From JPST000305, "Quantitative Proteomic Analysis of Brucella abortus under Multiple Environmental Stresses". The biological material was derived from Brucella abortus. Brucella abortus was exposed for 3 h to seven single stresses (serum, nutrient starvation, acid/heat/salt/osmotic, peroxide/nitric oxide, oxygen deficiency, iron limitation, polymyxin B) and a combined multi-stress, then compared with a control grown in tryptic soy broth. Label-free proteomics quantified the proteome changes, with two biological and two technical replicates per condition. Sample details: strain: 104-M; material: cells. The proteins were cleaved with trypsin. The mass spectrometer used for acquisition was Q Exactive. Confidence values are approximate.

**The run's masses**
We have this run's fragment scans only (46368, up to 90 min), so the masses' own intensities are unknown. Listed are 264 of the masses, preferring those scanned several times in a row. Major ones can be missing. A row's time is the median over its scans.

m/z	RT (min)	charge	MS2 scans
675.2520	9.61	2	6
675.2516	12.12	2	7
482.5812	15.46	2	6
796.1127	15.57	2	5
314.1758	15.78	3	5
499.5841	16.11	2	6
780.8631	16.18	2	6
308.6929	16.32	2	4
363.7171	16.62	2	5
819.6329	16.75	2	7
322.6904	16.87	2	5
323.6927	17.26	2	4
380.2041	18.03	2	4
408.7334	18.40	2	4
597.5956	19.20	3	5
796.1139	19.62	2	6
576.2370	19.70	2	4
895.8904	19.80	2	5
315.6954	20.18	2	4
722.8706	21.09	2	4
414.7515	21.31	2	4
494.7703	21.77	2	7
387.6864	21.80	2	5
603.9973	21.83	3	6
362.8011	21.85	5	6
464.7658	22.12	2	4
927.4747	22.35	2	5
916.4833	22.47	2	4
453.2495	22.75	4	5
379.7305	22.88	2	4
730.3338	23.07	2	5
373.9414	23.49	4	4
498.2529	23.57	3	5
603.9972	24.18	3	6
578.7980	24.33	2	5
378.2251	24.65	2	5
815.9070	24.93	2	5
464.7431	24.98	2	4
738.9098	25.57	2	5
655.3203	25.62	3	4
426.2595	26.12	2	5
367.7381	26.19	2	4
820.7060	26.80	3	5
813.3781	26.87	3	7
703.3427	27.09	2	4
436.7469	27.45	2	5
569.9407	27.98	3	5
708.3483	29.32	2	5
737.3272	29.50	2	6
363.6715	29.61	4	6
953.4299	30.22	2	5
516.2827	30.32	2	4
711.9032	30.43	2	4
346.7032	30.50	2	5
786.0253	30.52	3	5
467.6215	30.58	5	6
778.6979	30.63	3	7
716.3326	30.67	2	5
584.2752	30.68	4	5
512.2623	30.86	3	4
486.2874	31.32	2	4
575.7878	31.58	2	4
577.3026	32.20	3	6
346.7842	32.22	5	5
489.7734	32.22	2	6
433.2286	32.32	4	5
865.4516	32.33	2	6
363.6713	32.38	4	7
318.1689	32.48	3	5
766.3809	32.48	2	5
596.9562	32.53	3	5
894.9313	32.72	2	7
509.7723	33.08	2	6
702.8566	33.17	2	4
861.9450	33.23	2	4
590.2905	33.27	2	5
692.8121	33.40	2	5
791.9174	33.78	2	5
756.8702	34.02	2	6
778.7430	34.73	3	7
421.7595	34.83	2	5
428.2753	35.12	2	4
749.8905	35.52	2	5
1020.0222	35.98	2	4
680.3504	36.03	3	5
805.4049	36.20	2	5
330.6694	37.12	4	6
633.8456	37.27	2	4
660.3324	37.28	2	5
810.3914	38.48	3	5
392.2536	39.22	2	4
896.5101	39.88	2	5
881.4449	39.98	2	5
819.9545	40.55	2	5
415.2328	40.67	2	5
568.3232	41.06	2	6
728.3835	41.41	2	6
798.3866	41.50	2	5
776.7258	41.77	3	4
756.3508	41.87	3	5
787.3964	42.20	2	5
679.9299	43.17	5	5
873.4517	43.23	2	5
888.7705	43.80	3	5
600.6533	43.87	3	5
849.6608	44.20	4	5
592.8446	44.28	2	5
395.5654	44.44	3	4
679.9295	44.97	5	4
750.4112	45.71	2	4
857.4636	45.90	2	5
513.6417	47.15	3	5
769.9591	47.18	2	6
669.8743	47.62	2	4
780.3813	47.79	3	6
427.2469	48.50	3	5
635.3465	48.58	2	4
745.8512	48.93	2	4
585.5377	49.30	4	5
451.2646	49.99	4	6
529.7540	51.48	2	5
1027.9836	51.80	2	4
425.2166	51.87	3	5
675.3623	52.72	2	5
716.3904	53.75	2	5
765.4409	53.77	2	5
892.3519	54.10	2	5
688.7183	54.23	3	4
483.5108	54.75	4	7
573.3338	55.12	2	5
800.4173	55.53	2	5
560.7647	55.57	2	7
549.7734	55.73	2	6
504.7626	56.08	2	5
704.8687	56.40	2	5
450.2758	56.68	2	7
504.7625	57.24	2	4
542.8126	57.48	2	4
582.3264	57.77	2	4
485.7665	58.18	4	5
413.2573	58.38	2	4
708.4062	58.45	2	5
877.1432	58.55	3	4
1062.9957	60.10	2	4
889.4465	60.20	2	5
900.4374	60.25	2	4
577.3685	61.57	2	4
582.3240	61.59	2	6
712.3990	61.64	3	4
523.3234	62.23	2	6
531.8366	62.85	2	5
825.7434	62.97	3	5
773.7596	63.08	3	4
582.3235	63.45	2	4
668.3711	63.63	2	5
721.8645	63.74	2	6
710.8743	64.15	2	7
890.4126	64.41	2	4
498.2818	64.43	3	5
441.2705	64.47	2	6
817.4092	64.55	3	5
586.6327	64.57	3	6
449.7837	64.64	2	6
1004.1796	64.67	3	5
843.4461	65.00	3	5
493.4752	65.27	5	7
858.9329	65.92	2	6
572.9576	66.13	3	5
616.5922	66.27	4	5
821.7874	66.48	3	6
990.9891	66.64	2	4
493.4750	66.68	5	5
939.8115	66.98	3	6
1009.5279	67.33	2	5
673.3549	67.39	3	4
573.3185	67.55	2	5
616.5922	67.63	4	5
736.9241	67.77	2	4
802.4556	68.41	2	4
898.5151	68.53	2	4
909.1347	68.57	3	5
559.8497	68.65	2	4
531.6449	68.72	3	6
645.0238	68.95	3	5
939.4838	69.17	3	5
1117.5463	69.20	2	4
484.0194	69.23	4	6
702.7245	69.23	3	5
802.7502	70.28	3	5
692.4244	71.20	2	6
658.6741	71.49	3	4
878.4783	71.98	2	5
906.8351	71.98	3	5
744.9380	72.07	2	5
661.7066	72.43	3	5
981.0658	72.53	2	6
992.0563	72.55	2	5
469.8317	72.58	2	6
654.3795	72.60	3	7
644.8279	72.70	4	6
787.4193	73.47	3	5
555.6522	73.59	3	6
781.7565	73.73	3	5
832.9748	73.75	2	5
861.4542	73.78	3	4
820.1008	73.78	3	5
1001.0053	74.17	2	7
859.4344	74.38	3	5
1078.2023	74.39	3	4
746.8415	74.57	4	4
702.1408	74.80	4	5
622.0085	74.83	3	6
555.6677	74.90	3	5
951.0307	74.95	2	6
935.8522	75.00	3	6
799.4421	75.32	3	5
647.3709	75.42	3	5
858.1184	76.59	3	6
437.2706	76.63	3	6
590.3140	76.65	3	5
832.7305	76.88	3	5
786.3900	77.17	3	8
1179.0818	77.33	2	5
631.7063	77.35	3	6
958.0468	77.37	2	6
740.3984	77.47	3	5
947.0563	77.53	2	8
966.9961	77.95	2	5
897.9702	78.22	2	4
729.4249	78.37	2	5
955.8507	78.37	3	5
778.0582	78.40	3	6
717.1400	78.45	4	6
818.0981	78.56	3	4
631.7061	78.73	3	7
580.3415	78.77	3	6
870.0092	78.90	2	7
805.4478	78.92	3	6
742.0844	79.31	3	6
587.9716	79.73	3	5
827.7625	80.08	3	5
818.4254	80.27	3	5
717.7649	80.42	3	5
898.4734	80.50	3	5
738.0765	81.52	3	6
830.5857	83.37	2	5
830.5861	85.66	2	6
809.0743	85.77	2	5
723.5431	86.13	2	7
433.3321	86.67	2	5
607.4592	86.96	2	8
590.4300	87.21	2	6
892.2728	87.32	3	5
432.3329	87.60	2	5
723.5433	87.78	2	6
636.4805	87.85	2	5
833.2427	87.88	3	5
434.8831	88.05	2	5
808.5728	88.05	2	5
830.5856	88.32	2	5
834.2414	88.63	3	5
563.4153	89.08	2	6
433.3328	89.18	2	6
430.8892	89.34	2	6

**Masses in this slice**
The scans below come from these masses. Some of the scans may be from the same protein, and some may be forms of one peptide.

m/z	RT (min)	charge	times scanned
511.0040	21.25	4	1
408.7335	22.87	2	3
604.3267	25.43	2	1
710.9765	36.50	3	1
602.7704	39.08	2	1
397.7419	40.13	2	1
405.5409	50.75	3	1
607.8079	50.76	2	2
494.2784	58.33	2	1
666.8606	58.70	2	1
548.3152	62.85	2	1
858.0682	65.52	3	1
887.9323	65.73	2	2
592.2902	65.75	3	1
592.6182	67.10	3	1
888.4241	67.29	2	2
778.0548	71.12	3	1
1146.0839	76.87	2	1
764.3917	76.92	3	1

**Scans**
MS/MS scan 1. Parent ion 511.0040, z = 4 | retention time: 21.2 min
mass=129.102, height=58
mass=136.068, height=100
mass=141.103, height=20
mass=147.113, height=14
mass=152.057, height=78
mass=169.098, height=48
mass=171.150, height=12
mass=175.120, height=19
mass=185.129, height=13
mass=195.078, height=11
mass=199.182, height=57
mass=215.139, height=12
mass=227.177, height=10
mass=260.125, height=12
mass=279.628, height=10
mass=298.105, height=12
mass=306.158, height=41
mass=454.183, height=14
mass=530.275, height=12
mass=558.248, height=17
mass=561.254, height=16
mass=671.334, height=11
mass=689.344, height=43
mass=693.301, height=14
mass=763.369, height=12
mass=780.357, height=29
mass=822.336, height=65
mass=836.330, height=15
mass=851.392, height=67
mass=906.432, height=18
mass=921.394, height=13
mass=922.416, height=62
Possible sequences: unidentified

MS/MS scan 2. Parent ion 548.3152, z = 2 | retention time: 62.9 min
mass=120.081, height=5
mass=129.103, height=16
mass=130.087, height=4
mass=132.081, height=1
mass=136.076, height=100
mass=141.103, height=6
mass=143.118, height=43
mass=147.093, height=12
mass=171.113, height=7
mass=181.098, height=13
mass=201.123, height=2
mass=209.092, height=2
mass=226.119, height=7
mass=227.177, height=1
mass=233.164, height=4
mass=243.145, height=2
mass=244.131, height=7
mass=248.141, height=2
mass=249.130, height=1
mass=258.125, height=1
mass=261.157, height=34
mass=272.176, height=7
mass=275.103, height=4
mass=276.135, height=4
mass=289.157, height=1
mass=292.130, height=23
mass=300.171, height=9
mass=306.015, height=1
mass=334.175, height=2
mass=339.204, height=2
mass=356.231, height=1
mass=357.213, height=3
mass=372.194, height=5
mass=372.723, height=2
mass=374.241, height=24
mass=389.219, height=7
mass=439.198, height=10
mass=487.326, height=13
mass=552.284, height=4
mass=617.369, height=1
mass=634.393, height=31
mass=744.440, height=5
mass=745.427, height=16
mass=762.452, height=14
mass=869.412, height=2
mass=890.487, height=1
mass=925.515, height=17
Possible sequences:
- GLYQFLLNK, 99%
Fragment matches: 120.081 Imm-F, 129.103 y1-H2O, 130.087 y1-NH3, 136.076 Imm-Y, 143.118 a2, 171.113 b2, 227.177 int LL, 243.145 y2-H2O, 244.131 y2-NH3, 248.141 int QF-CO, 261.157 y2, 276.135 int QF, 292.130 int YQ, 334.175 b3, 356.231 y3-H2O, 357.213 y3-NH3, 374.241 y3, 389.219 int QFL, 439.198 int YQF, 487.326 y4, 552.284 int LYQF, 617.369 y5-NH3, 634.393 y5, 745.427 y6-NH3, 762.452 y6, 925.515 y7

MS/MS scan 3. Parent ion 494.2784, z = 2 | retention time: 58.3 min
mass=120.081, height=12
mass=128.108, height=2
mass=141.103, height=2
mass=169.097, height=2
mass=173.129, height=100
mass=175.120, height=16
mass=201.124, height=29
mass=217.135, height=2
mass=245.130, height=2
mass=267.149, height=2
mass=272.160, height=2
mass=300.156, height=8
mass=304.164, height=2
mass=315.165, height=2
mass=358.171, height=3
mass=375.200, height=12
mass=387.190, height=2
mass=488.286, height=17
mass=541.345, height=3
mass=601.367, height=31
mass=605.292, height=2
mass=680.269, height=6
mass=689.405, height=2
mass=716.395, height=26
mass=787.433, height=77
Possible sequences:
- SLADLLAER, 99%
Fragment matches: 173.129 a2, 175.120 y1, 201.124 b2, 272.160 b3, 300.156 int LAD, 304.164 y2, 358.171 y3-NH3, 375.200 y3, 387.190 b4, 488.286 y4, 601.367 y5, 716.395 y6, 787.433 y7

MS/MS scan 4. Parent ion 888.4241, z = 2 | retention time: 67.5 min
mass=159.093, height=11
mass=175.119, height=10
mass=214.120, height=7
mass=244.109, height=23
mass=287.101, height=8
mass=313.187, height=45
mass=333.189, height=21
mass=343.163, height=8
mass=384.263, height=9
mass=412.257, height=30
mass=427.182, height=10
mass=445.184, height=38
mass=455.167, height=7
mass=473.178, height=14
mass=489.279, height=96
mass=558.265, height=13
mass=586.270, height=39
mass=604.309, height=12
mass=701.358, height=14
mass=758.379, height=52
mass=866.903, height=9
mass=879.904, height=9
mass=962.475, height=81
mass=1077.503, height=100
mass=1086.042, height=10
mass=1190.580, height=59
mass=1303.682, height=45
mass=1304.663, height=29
Possible sequences:
- GGDGWLIDGFGPN[Deamidated]GVSAR, 99%
Fragment matches: 159.093 Imm-W, 175.119 y1, 244.109 int GW, 287.101 b4, 333.189 y3, 445.184 a5, 455.167 b5-H2O, 473.178 b5, 489.279 y5, 558.265 a6, 586.270 b6, 604.309 y6, 701.358 y7, 758.379 y8, 879.904 p-NH3++, 962.475 y10, 1077.503 y11, 1190.580 y12, 1303.682 y13

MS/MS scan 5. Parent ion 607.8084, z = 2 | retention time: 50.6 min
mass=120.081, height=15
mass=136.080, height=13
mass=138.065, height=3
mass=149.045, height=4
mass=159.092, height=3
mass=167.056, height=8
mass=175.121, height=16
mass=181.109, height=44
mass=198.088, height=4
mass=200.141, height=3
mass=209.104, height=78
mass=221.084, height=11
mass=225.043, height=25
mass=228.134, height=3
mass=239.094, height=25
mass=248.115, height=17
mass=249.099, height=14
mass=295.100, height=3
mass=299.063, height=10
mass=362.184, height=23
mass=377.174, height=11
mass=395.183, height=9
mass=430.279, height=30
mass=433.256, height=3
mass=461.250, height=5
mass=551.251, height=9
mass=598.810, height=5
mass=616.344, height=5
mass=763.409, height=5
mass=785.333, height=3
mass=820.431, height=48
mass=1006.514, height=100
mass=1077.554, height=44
Possible sequences:
- HAWGFADLAAR, 99%
Fragment matches: 120.081 Imm-F, 159.092 Imm-W, 175.121 y1, 181.109 a2, 209.104 b2, 377.174 b3-H2O, 395.183 b3, 430.279 y4, 598.810 p-H2O++, 616.344 y6, 763.409 y7, 785.333 b7, 820.431 y8, 1006.514 y9, 1077.554 y10

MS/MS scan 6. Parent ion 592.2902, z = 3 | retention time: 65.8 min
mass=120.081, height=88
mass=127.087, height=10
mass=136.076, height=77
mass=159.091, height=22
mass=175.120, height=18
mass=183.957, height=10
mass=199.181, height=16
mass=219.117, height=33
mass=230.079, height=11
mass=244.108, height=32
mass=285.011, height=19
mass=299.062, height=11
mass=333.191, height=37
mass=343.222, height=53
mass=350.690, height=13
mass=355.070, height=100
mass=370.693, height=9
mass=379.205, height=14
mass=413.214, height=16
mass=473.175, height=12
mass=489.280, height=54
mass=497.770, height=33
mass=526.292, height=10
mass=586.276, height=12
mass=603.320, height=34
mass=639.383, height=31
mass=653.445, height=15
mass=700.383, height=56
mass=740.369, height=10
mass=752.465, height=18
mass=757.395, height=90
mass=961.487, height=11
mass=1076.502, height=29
Against scan 4, this peptide measures about 0.98 Da lighter. The peaks in common include scan 4's b5, y1, y3 and y5. Moved by the same mass: that scan's y6 to 603.320, y7 to 700.383, y8 to 757.395, y10 to 961.487, y11 to 1076.502.
Possible sequences:
- GGDGWLIDGFGPNGVSAR, 99%
Fragment matches: 120.081 Imm-F, 159.091 Imm-W, 175.120 y1, 230.079 b3, 244.108 int GW, 333.191 y3, 350.690 y7++, 370.693 y8-NH3++, 379.205 y8++, 473.175 b5, 489.280 y5, 586.276 p-H2O+++, 603.320 y6, 700.383 y7, 740.369 y8-NH3, 757.395 y8, 961.487 y10, 1076.502 y11

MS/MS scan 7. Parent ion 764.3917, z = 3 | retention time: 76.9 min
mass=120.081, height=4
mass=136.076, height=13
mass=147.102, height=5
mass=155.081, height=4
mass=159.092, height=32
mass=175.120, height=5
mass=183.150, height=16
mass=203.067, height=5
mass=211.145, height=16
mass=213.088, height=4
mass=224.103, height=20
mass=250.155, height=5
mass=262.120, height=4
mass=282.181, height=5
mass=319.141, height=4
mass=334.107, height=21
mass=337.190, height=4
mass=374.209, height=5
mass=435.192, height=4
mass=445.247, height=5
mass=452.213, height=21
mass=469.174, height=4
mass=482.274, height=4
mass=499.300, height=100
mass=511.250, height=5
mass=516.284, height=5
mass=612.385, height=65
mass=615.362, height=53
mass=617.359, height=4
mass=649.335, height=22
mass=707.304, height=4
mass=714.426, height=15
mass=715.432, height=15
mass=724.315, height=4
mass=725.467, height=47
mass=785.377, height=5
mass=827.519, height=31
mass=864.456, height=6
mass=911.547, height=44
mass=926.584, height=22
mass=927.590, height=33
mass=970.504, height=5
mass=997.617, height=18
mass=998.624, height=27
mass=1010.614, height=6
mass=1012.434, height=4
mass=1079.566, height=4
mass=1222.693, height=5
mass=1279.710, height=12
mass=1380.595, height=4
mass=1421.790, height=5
Possible sequences:
- SDMYPLYAAGPDVWLLPVQR, 99%
Fragment matches: 136.076 Imm-Y, 155.081 int GP, 159.092 Imm-W, 175.120 y1, 183.150 int PL-CO, 203.067 b2, 211.145 int PL, 213.088 int PD, 250.155 y4++, 334.107 b3, 374.209 int YPL, 445.247 int PLYA, 482.274 y4-NH3, 499.300 y4, 516.284 int PLYAA, 612.385 y5, 707.304 b6, 725.467 y6, 911.547 y7, 1010.614 y8, 1012.434 b9, 1222.693 y10, 1279.710 y11, 1380.595 b13, 1421.790 y13
Another precursor seems to contribute: FNGPIAVLVPPVFR, 2+, precursor 763.45. Ions: 262.120 b2, 319.141 b3, 615.362 y5, 714.426 y6, 827.519 y7, 926.584 y8, 997.617 y9

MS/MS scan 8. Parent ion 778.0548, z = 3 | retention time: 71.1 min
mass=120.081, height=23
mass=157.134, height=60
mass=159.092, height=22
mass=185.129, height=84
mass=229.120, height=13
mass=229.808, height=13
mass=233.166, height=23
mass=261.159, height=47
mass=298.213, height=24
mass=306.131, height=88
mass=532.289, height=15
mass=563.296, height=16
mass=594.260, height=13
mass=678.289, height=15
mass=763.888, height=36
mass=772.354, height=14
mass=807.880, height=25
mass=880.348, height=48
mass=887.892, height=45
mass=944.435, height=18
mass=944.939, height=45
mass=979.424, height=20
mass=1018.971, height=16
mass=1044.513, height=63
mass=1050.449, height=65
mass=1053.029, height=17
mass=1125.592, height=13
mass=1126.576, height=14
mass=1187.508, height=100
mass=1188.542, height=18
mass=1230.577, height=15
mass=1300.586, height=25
Possible sequences:
- ALLFLC[Carbamidomethyl]AGSVIHAVSDEQDMR, 99%
Fragment matches: 120.081 Imm-F, 157.134 a2, 185.129 b2, 233.166 int LF-CO, 261.159 int LF, 298.213 b3, 594.260 y10++, 678.289 y5, 772.354 y14++, 807.880 y15++, 880.348 y7, 887.892 y16++, 944.435 y17++, 979.424 y8, 1050.449 y9, 1187.508 y10, 1300.586 y11

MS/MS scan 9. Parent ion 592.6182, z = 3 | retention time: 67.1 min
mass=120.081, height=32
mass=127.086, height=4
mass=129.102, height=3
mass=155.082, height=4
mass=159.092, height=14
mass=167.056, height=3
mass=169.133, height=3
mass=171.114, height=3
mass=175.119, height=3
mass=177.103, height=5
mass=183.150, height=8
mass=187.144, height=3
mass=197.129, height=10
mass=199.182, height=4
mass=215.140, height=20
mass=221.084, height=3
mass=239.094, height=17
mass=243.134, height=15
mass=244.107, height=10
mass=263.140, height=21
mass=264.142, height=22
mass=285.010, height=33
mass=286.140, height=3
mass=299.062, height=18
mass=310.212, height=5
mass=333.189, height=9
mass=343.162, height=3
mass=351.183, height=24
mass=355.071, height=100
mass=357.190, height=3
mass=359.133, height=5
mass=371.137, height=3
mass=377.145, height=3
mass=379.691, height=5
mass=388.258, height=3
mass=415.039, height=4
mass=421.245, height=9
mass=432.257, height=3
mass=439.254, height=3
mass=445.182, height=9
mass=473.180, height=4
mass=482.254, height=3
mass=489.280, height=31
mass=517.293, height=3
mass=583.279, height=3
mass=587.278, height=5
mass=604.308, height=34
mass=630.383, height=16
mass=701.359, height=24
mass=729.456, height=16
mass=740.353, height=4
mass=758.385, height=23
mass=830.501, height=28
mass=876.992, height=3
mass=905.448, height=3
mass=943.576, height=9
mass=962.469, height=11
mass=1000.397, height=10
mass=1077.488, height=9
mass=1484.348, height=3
The same neutral mass as scan 4, in a different charge state and at about the same time. Shared peaks include scan 4's y1, y3, y5, y6, y7, y8, y10 and y11.
Possible sequences:
- GGDGWLIDGFGPN[Deamidated]GVSAR, 99%
Fragment matches: 120.081 Imm-F, 159.092 Imm-W, 175.119 y1, 286.140 int IDG, 333.189 y3, 351.183 y7++, 357.190 int GWL, 359.133 int DGW, 377.145 int DGFG, 379.691 y8++, 432.257 y4, 445.182 a5, 473.180 b5, 489.280 y5, 587.278 y6-NH3, 604.308 y6, 701.359 y7, 758.385 y8, 905.448 y9, 962.469 y10, 1077.488 y11

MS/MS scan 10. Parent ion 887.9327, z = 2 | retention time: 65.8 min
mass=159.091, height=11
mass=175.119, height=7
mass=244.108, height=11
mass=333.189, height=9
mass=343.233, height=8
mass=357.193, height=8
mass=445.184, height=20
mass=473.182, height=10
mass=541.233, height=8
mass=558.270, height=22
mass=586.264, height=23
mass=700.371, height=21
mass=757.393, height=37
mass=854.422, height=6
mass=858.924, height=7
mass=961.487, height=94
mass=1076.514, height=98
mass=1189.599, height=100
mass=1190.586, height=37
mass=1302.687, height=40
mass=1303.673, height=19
The same neutral mass as scan 6, at another charge and at about the same time. Recurring here: that scan's b5, y1, y3, y7, y8, y10 and y11.
Possible sequences:
- GGDGWLIDGFGPNGVSAR, 90%
Fragment matches: 159.091 Imm-W, 175.119 y1, 244.108 int GW, 333.189 y3, 357.193 int GWL, 445.184 a5, 473.182 b5, 558.270 a6, 586.264 b6, 700.371 y7, 757.393 y8, 961.487 y10, 1076.514 y11, 1189.599 y12, 1302.687 y13

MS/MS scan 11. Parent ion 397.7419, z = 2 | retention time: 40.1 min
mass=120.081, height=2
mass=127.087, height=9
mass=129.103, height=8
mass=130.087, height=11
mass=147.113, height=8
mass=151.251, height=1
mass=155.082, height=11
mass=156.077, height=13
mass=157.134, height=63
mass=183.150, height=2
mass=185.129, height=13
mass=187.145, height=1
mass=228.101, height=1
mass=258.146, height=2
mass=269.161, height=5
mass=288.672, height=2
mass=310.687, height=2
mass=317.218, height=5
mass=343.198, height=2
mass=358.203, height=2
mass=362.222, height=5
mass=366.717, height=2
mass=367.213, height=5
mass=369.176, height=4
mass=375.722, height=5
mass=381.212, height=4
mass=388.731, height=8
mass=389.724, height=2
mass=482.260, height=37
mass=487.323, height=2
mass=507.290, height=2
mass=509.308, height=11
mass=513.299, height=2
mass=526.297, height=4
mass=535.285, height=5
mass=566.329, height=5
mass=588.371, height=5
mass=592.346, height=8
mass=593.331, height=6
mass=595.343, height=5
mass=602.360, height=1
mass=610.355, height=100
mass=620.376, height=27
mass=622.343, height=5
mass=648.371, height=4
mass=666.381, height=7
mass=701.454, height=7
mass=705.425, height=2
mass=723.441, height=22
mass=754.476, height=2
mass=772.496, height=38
Possible sequences: no peptide assigned

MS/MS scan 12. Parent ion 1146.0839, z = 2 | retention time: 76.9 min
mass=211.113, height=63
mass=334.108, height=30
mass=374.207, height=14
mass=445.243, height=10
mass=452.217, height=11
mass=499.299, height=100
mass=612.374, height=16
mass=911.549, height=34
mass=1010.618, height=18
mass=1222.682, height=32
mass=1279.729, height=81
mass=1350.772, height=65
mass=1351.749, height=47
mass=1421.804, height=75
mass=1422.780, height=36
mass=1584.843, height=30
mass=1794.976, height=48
The same neutral mass as scan 7, in a different charge state and at about the same time. Recurring here: that scan's b3, y4, y5, y7, y8, y10, y11 and y13.
Possible sequences:
- SDMYPLYAAGPDVWLLPVQR, 99%
Fragment matches: 334.108 b3, 374.207 int YPL, 445.243 int PLYA, 499.299 y4, 612.374 y5, 911.549 y7, 1010.618 y8, 1222.682 y10, 1279.729 y11, 1350.772 y12, 1421.804 y13, 1584.843 y14, 1794.976 y16

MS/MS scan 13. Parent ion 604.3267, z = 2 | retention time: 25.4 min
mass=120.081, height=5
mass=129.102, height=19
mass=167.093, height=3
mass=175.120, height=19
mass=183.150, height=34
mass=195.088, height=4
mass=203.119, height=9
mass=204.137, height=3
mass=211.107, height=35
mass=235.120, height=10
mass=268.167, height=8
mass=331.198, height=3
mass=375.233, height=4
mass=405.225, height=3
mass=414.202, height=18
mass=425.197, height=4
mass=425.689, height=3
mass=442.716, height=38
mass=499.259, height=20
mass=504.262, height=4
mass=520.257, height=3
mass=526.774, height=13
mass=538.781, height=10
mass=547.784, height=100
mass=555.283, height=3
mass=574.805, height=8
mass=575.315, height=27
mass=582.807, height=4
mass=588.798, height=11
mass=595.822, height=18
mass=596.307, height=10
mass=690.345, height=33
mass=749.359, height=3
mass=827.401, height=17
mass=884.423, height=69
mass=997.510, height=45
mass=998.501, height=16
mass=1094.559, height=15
Possible sequences:
- IPLGHDAETVR, 99%
Fragment matches: 167.093 int GH-CO, 175.120 y1, 183.150 a2, 195.088 int GH, 268.167 int PLG, 375.233 y3, 405.225 int PLGH, 414.202 y7++, 442.716 y8++, 499.259 y9++, 538.781 y10-H2O++, 547.784 y10++, 575.315 y5, 690.345 y6, 827.401 y7, 884.423 y8, 997.510 y9, 1094.559 y10

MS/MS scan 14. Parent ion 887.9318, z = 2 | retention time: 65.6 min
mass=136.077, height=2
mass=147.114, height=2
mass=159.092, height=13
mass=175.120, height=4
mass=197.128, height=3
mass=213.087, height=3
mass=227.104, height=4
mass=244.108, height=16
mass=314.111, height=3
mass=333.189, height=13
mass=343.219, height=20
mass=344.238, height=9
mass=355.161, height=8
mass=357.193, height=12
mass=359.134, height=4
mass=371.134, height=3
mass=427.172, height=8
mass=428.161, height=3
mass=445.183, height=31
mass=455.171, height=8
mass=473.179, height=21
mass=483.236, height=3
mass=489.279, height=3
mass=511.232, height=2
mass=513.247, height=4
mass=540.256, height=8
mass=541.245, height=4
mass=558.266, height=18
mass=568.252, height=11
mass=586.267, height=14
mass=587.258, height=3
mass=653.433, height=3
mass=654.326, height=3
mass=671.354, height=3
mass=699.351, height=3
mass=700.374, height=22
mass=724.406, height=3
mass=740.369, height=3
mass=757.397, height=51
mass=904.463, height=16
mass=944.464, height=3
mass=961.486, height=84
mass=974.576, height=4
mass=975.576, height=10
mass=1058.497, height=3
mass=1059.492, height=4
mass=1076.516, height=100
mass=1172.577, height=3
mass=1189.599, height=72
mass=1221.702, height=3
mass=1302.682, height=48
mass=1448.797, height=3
Same neutral mass as scan 6, in a different charge state and at about the same time. The peaks in common include scan 6's b5, y1, y3, y5, y7, y8, y10 and y11.
Possible sequences:
- GGDGWLIDGFGPNGVSAR, 99%
Fragment matches: 159.092 Imm-W, 175.120 y1, 244.108 int GW, 333.189 y3, 357.193 int GWL, 359.134 int DGW, 445.183 a5, 455.171 b5-H2O, 473.179 b5, 489.279 y5, 558.266 a6, 568.252 b6-H2O, 586.267 b6, 671.354 a7, 699.351 b7, 700.374 y7, 740.369 y8-NH3, 757.397 y8, 904.463 y9, 944.464 y10-NH3, 961.486 y10, 1058.497 y11-H2O, 1059.492 y11-NH3, 1076.516 y11, 1172.577 y12-NH3, 1189.599 y12, 1302.682 y13

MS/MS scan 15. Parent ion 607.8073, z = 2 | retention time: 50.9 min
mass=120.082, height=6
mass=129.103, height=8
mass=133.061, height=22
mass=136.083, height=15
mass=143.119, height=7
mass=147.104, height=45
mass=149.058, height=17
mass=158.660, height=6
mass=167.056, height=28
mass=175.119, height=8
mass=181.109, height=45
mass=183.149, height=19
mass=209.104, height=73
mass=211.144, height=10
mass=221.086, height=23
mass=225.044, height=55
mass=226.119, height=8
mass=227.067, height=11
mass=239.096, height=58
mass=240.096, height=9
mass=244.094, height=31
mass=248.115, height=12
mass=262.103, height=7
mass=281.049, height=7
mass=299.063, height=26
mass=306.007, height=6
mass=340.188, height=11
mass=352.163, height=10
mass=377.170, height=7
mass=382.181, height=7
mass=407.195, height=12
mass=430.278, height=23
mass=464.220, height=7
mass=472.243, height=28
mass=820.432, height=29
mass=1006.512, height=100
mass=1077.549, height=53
Same precursor as scan 5 and at about the same time. Recurring here: scan 5's b2, y1, y4, y8, y9 and y10.
Possible sequences:
- HAWGFADLAAR, 99%
Fragment matches: 120.082 Imm-F, 175.119 y1, 181.109 a2, 209.104 b2, 377.170 b3-H2O, 430.278 y4, 820.432 y8, 1006.512 y9, 1077.549 y10

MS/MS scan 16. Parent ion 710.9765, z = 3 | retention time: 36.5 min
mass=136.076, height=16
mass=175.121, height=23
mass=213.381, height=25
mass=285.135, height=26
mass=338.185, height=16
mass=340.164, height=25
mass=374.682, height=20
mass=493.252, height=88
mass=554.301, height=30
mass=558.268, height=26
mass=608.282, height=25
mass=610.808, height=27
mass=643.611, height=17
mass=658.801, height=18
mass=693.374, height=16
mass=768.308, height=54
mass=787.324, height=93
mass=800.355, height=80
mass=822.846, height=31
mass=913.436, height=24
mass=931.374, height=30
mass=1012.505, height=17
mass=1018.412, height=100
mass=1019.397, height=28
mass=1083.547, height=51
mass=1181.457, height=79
Possible sequences:
- TTHFAPGTHYSYC[Carbamidomethyl]N[Deamidated]GNFR, 99%
Fragment matches: 136.076 Imm-Y, 175.121 y1, 285.135 int HF, 340.164 b3, 493.252 y4, 558.268 b5, 608.282 y5, 643.611 y16+++, 768.308 y6, 787.324 y13++, 822.846 y14++, 931.374 y7, 1018.412 y8, 1181.457 y9

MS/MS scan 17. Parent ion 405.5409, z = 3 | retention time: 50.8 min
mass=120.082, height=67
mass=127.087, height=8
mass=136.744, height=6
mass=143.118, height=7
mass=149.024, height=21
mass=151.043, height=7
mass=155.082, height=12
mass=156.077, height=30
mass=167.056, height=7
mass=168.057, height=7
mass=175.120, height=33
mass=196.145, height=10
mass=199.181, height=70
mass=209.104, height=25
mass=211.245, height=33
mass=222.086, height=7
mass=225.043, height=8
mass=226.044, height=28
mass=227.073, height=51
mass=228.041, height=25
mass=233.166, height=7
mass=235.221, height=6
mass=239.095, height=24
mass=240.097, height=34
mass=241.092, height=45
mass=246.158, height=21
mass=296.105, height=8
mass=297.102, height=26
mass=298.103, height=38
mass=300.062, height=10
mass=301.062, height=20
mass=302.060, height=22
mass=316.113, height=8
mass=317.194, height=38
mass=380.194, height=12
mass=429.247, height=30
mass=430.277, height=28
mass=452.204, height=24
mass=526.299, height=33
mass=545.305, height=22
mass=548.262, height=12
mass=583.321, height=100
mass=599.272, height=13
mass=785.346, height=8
Same neutral mass as scan 15, in a different charge state and at about the same time. Recurring here: that scan's b2, y1 and y4.
Possible sequences:
- HAWGFADLAAR, 99%
Fragment matches: 120.082 Imm-F, 175.120 y1, 209.104 b2, 246.158 y2, 317.194 y3, 430.277 y4, 452.204 b4, 545.305 y5, 599.272 b5, 785.346 b7

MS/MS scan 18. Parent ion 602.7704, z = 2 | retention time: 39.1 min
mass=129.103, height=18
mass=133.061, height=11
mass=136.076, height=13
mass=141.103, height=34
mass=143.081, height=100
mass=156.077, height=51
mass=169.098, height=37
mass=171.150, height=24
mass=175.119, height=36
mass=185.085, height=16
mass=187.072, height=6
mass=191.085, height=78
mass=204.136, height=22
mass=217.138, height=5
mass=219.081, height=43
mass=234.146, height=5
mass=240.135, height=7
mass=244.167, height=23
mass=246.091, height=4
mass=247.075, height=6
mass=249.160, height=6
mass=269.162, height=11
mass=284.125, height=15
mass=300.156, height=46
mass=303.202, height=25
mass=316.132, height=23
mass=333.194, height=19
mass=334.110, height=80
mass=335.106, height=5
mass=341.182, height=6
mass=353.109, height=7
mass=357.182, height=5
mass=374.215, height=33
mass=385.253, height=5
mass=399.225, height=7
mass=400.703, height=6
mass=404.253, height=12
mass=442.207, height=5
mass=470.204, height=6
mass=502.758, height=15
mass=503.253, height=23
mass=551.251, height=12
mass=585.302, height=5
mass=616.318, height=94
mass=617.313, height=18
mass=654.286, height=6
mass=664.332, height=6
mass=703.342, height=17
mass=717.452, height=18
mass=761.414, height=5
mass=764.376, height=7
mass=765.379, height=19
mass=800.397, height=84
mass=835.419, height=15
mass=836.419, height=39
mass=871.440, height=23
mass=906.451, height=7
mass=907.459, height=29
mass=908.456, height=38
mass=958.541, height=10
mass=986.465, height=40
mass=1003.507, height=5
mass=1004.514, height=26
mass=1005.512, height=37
Possible sequences:
- SMDAPSPGEWK, 99%
Fragment matches: 129.103 y1-H2O, 191.085 a2, 219.081 b2, 284.125 int DAP, 333.194 y2, 334.110 b3, 400.703 y7++, 470.204 int PGEW, 616.318 y5, 703.342 y6, 800.397 y7, 871.440 y8, 986.465 y9

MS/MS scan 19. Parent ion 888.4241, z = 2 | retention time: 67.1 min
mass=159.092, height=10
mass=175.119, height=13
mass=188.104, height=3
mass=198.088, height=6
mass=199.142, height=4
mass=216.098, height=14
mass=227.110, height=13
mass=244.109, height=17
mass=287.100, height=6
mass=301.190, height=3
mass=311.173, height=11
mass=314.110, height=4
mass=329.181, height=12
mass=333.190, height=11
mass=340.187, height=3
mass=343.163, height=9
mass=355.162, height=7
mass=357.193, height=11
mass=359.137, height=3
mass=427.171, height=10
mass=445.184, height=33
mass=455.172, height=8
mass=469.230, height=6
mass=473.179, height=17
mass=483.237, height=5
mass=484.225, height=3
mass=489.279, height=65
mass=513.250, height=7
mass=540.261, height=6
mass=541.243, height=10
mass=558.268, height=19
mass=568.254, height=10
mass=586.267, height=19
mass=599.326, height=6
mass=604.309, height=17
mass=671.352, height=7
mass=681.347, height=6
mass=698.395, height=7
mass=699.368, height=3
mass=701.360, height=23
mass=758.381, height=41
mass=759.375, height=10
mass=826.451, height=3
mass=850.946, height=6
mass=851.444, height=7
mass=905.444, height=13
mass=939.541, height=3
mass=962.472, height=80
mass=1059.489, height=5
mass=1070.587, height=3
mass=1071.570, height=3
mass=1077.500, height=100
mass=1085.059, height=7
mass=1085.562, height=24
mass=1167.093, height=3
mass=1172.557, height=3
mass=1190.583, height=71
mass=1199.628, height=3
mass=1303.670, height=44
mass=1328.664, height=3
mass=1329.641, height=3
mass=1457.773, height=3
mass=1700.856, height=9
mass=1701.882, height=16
Same precursor as scan 4 and at about the same time. The peaks in common include that scan's y5, y6, y7, y8, y10, y11, y12 and y13.
Possible sequences:
- GGDGWLIDGFGPN[Deamidated]GVSAR, 99%
Fragment matches: 159.092 Imm-W, 175.119 y1, 244.109 int GW, 287.100 b4, 333.190 y3, 357.193 int GWL, 359.137 int DGW, 445.184 a5, 455.172 b5-H2O, 473.179 b5, 489.279 y5, 558.268 a6, 568.254 b6-H2O, 586.267 b6, 604.309 y6, 701.360 y7, 758.381 y8, 905.444 y9, 962.472 y10, 1059.489 y11-H2O, 1077.500 y11, 1190.583 y12, 1303.670 y13

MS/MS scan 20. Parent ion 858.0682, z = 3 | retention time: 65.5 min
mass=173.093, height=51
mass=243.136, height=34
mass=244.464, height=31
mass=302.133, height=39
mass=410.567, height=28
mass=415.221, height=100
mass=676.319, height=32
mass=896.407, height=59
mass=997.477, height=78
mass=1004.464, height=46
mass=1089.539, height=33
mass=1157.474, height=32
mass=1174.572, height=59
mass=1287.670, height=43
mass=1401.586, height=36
Possible sequences:
- TAELIPDTALFNEC[Carbamidomethyl]TGYEGDTVR, 90%
Fragment matches: 173.093 b2, 302.133 b3, 415.221 b4, 676.319 y6, 896.407 y8, 997.477 y9, 1157.474 y10

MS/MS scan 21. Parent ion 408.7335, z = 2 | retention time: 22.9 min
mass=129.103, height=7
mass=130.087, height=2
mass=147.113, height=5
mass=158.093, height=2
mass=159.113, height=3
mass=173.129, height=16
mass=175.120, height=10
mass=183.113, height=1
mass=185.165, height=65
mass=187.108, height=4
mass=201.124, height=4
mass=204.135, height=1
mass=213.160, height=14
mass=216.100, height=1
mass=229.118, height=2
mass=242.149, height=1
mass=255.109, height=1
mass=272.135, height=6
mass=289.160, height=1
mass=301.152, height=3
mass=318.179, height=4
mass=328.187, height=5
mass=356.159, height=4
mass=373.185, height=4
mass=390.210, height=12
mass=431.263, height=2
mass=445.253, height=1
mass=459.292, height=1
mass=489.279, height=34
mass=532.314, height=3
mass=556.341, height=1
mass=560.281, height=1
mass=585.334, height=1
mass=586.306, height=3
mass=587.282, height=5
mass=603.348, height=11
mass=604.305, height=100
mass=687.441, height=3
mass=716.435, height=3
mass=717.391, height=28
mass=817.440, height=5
Possible sequences:
- VLDVTNR, 99%
Fragment matches: 158.093 y1-NH3, 173.129 int VT-CO, 175.120 y1, 183.113 int VT-H2O, 185.165 a2, 201.124 int VT, 213.160 b2, 216.100 int TN, 229.118 int LD, 272.135 y2-NH3, 289.160 y2, 328.187 b3, 373.185 y3-NH3, 390.210 y3, 489.279 y4, 587.282 y5-NH3, 604.305 y5, 717.391 y6

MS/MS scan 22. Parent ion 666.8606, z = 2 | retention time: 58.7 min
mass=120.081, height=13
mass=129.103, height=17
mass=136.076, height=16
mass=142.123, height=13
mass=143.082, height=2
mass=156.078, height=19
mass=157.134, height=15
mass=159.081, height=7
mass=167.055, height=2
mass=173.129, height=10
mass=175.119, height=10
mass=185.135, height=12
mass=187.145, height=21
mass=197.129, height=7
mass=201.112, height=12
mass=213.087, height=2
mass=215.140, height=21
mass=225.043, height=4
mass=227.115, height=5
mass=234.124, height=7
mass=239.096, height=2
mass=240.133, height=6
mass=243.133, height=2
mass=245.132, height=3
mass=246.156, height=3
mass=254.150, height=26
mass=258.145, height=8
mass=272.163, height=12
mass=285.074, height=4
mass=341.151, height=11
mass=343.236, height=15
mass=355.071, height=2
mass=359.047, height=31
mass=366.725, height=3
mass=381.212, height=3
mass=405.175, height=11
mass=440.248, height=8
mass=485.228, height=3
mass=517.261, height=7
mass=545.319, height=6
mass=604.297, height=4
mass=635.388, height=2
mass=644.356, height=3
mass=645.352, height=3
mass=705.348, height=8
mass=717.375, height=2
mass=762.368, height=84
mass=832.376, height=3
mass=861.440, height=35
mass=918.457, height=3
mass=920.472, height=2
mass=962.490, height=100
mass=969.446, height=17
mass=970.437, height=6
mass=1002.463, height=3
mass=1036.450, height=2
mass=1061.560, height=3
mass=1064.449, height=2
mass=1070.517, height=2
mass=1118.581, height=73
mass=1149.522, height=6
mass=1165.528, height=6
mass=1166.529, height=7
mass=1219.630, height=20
Possible sequences:
- ITGVTVGC[Carbamidomethyl]WLAR, 99%
Fragment matches: 175.119 y1, 187.145 a2, 197.129 b2-H2O, 215.140 b2, 240.133 int TGV-H2O, 246.156 y2, 254.150 b3-H2O, 258.145 int TGV, 272.163 b3, 545.319 y4, 705.348 y5, 762.368 y6, 861.440 y7, 962.490 y8, 1061.560 y9, 1118.581 y10, 1219.630 y11

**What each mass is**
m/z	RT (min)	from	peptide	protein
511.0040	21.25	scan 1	no label	-
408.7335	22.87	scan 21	VLDVTNR	nuoL
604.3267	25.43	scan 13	IPLGHDAETVR	nuoL
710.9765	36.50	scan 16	TTHFAPGTHYSYC[Carbamidomethyl]N[Deamidated]GNFR	dap
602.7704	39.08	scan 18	SMDAPSPGEWK	dap
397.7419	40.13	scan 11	no label	-
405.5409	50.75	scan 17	HAWGFADLAAR	dap
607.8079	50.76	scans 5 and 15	HAWGFADLAAR	dap
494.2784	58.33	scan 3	SLADLLAER	dap
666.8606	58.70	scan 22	ITGVTVGC[Carbamidomethyl]WLAR	dap
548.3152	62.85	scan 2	GLYQFLLNK	nuoL
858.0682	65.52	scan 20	TAELIPDTALFNEC[Carbamidomethyl]TGYEGDTVR	dap
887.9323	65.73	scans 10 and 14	GGDGWLIDGFGPNGVSAR	nuoL
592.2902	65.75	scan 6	GGDGWLIDGFGPNGVSAR	nuoL
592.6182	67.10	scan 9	GGDGWLIDGFGPN[Deamidated]GVSAR	nuoL
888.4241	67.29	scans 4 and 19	GGDGWLIDGFGPN[Deamidated]GVSAR	nuoL
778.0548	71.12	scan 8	ALLFLC[Carbamidomethyl]AGSVIHAVSDEQDMR	nuoL
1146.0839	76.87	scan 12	SDMYPLYAAGPDVWLLPVQR	dap
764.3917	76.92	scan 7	SDMYPLYAAGPDVWLLPVQR	dap

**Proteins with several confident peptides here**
- Scans 2, 4, 6, 8, 9, 10, 13, 14, 19 and 21: 5 peptides of NADH-ubiquinone oxidoreductase chain 5 (nuoL, Q57DU0). These scans cover residues 51-61, 359-379, 571-579 and 604-628 of its 661 residues.
- Scans 3, 5, 7, 12, 15, 16, 17, 18, 20 and 22: 7 peptides of D-aminopeptidase (dap, Q579G4). These scans cover residues 39-49, 142-159, 172-180, 189-211, 459-489 and 500-511 of its 518 residues.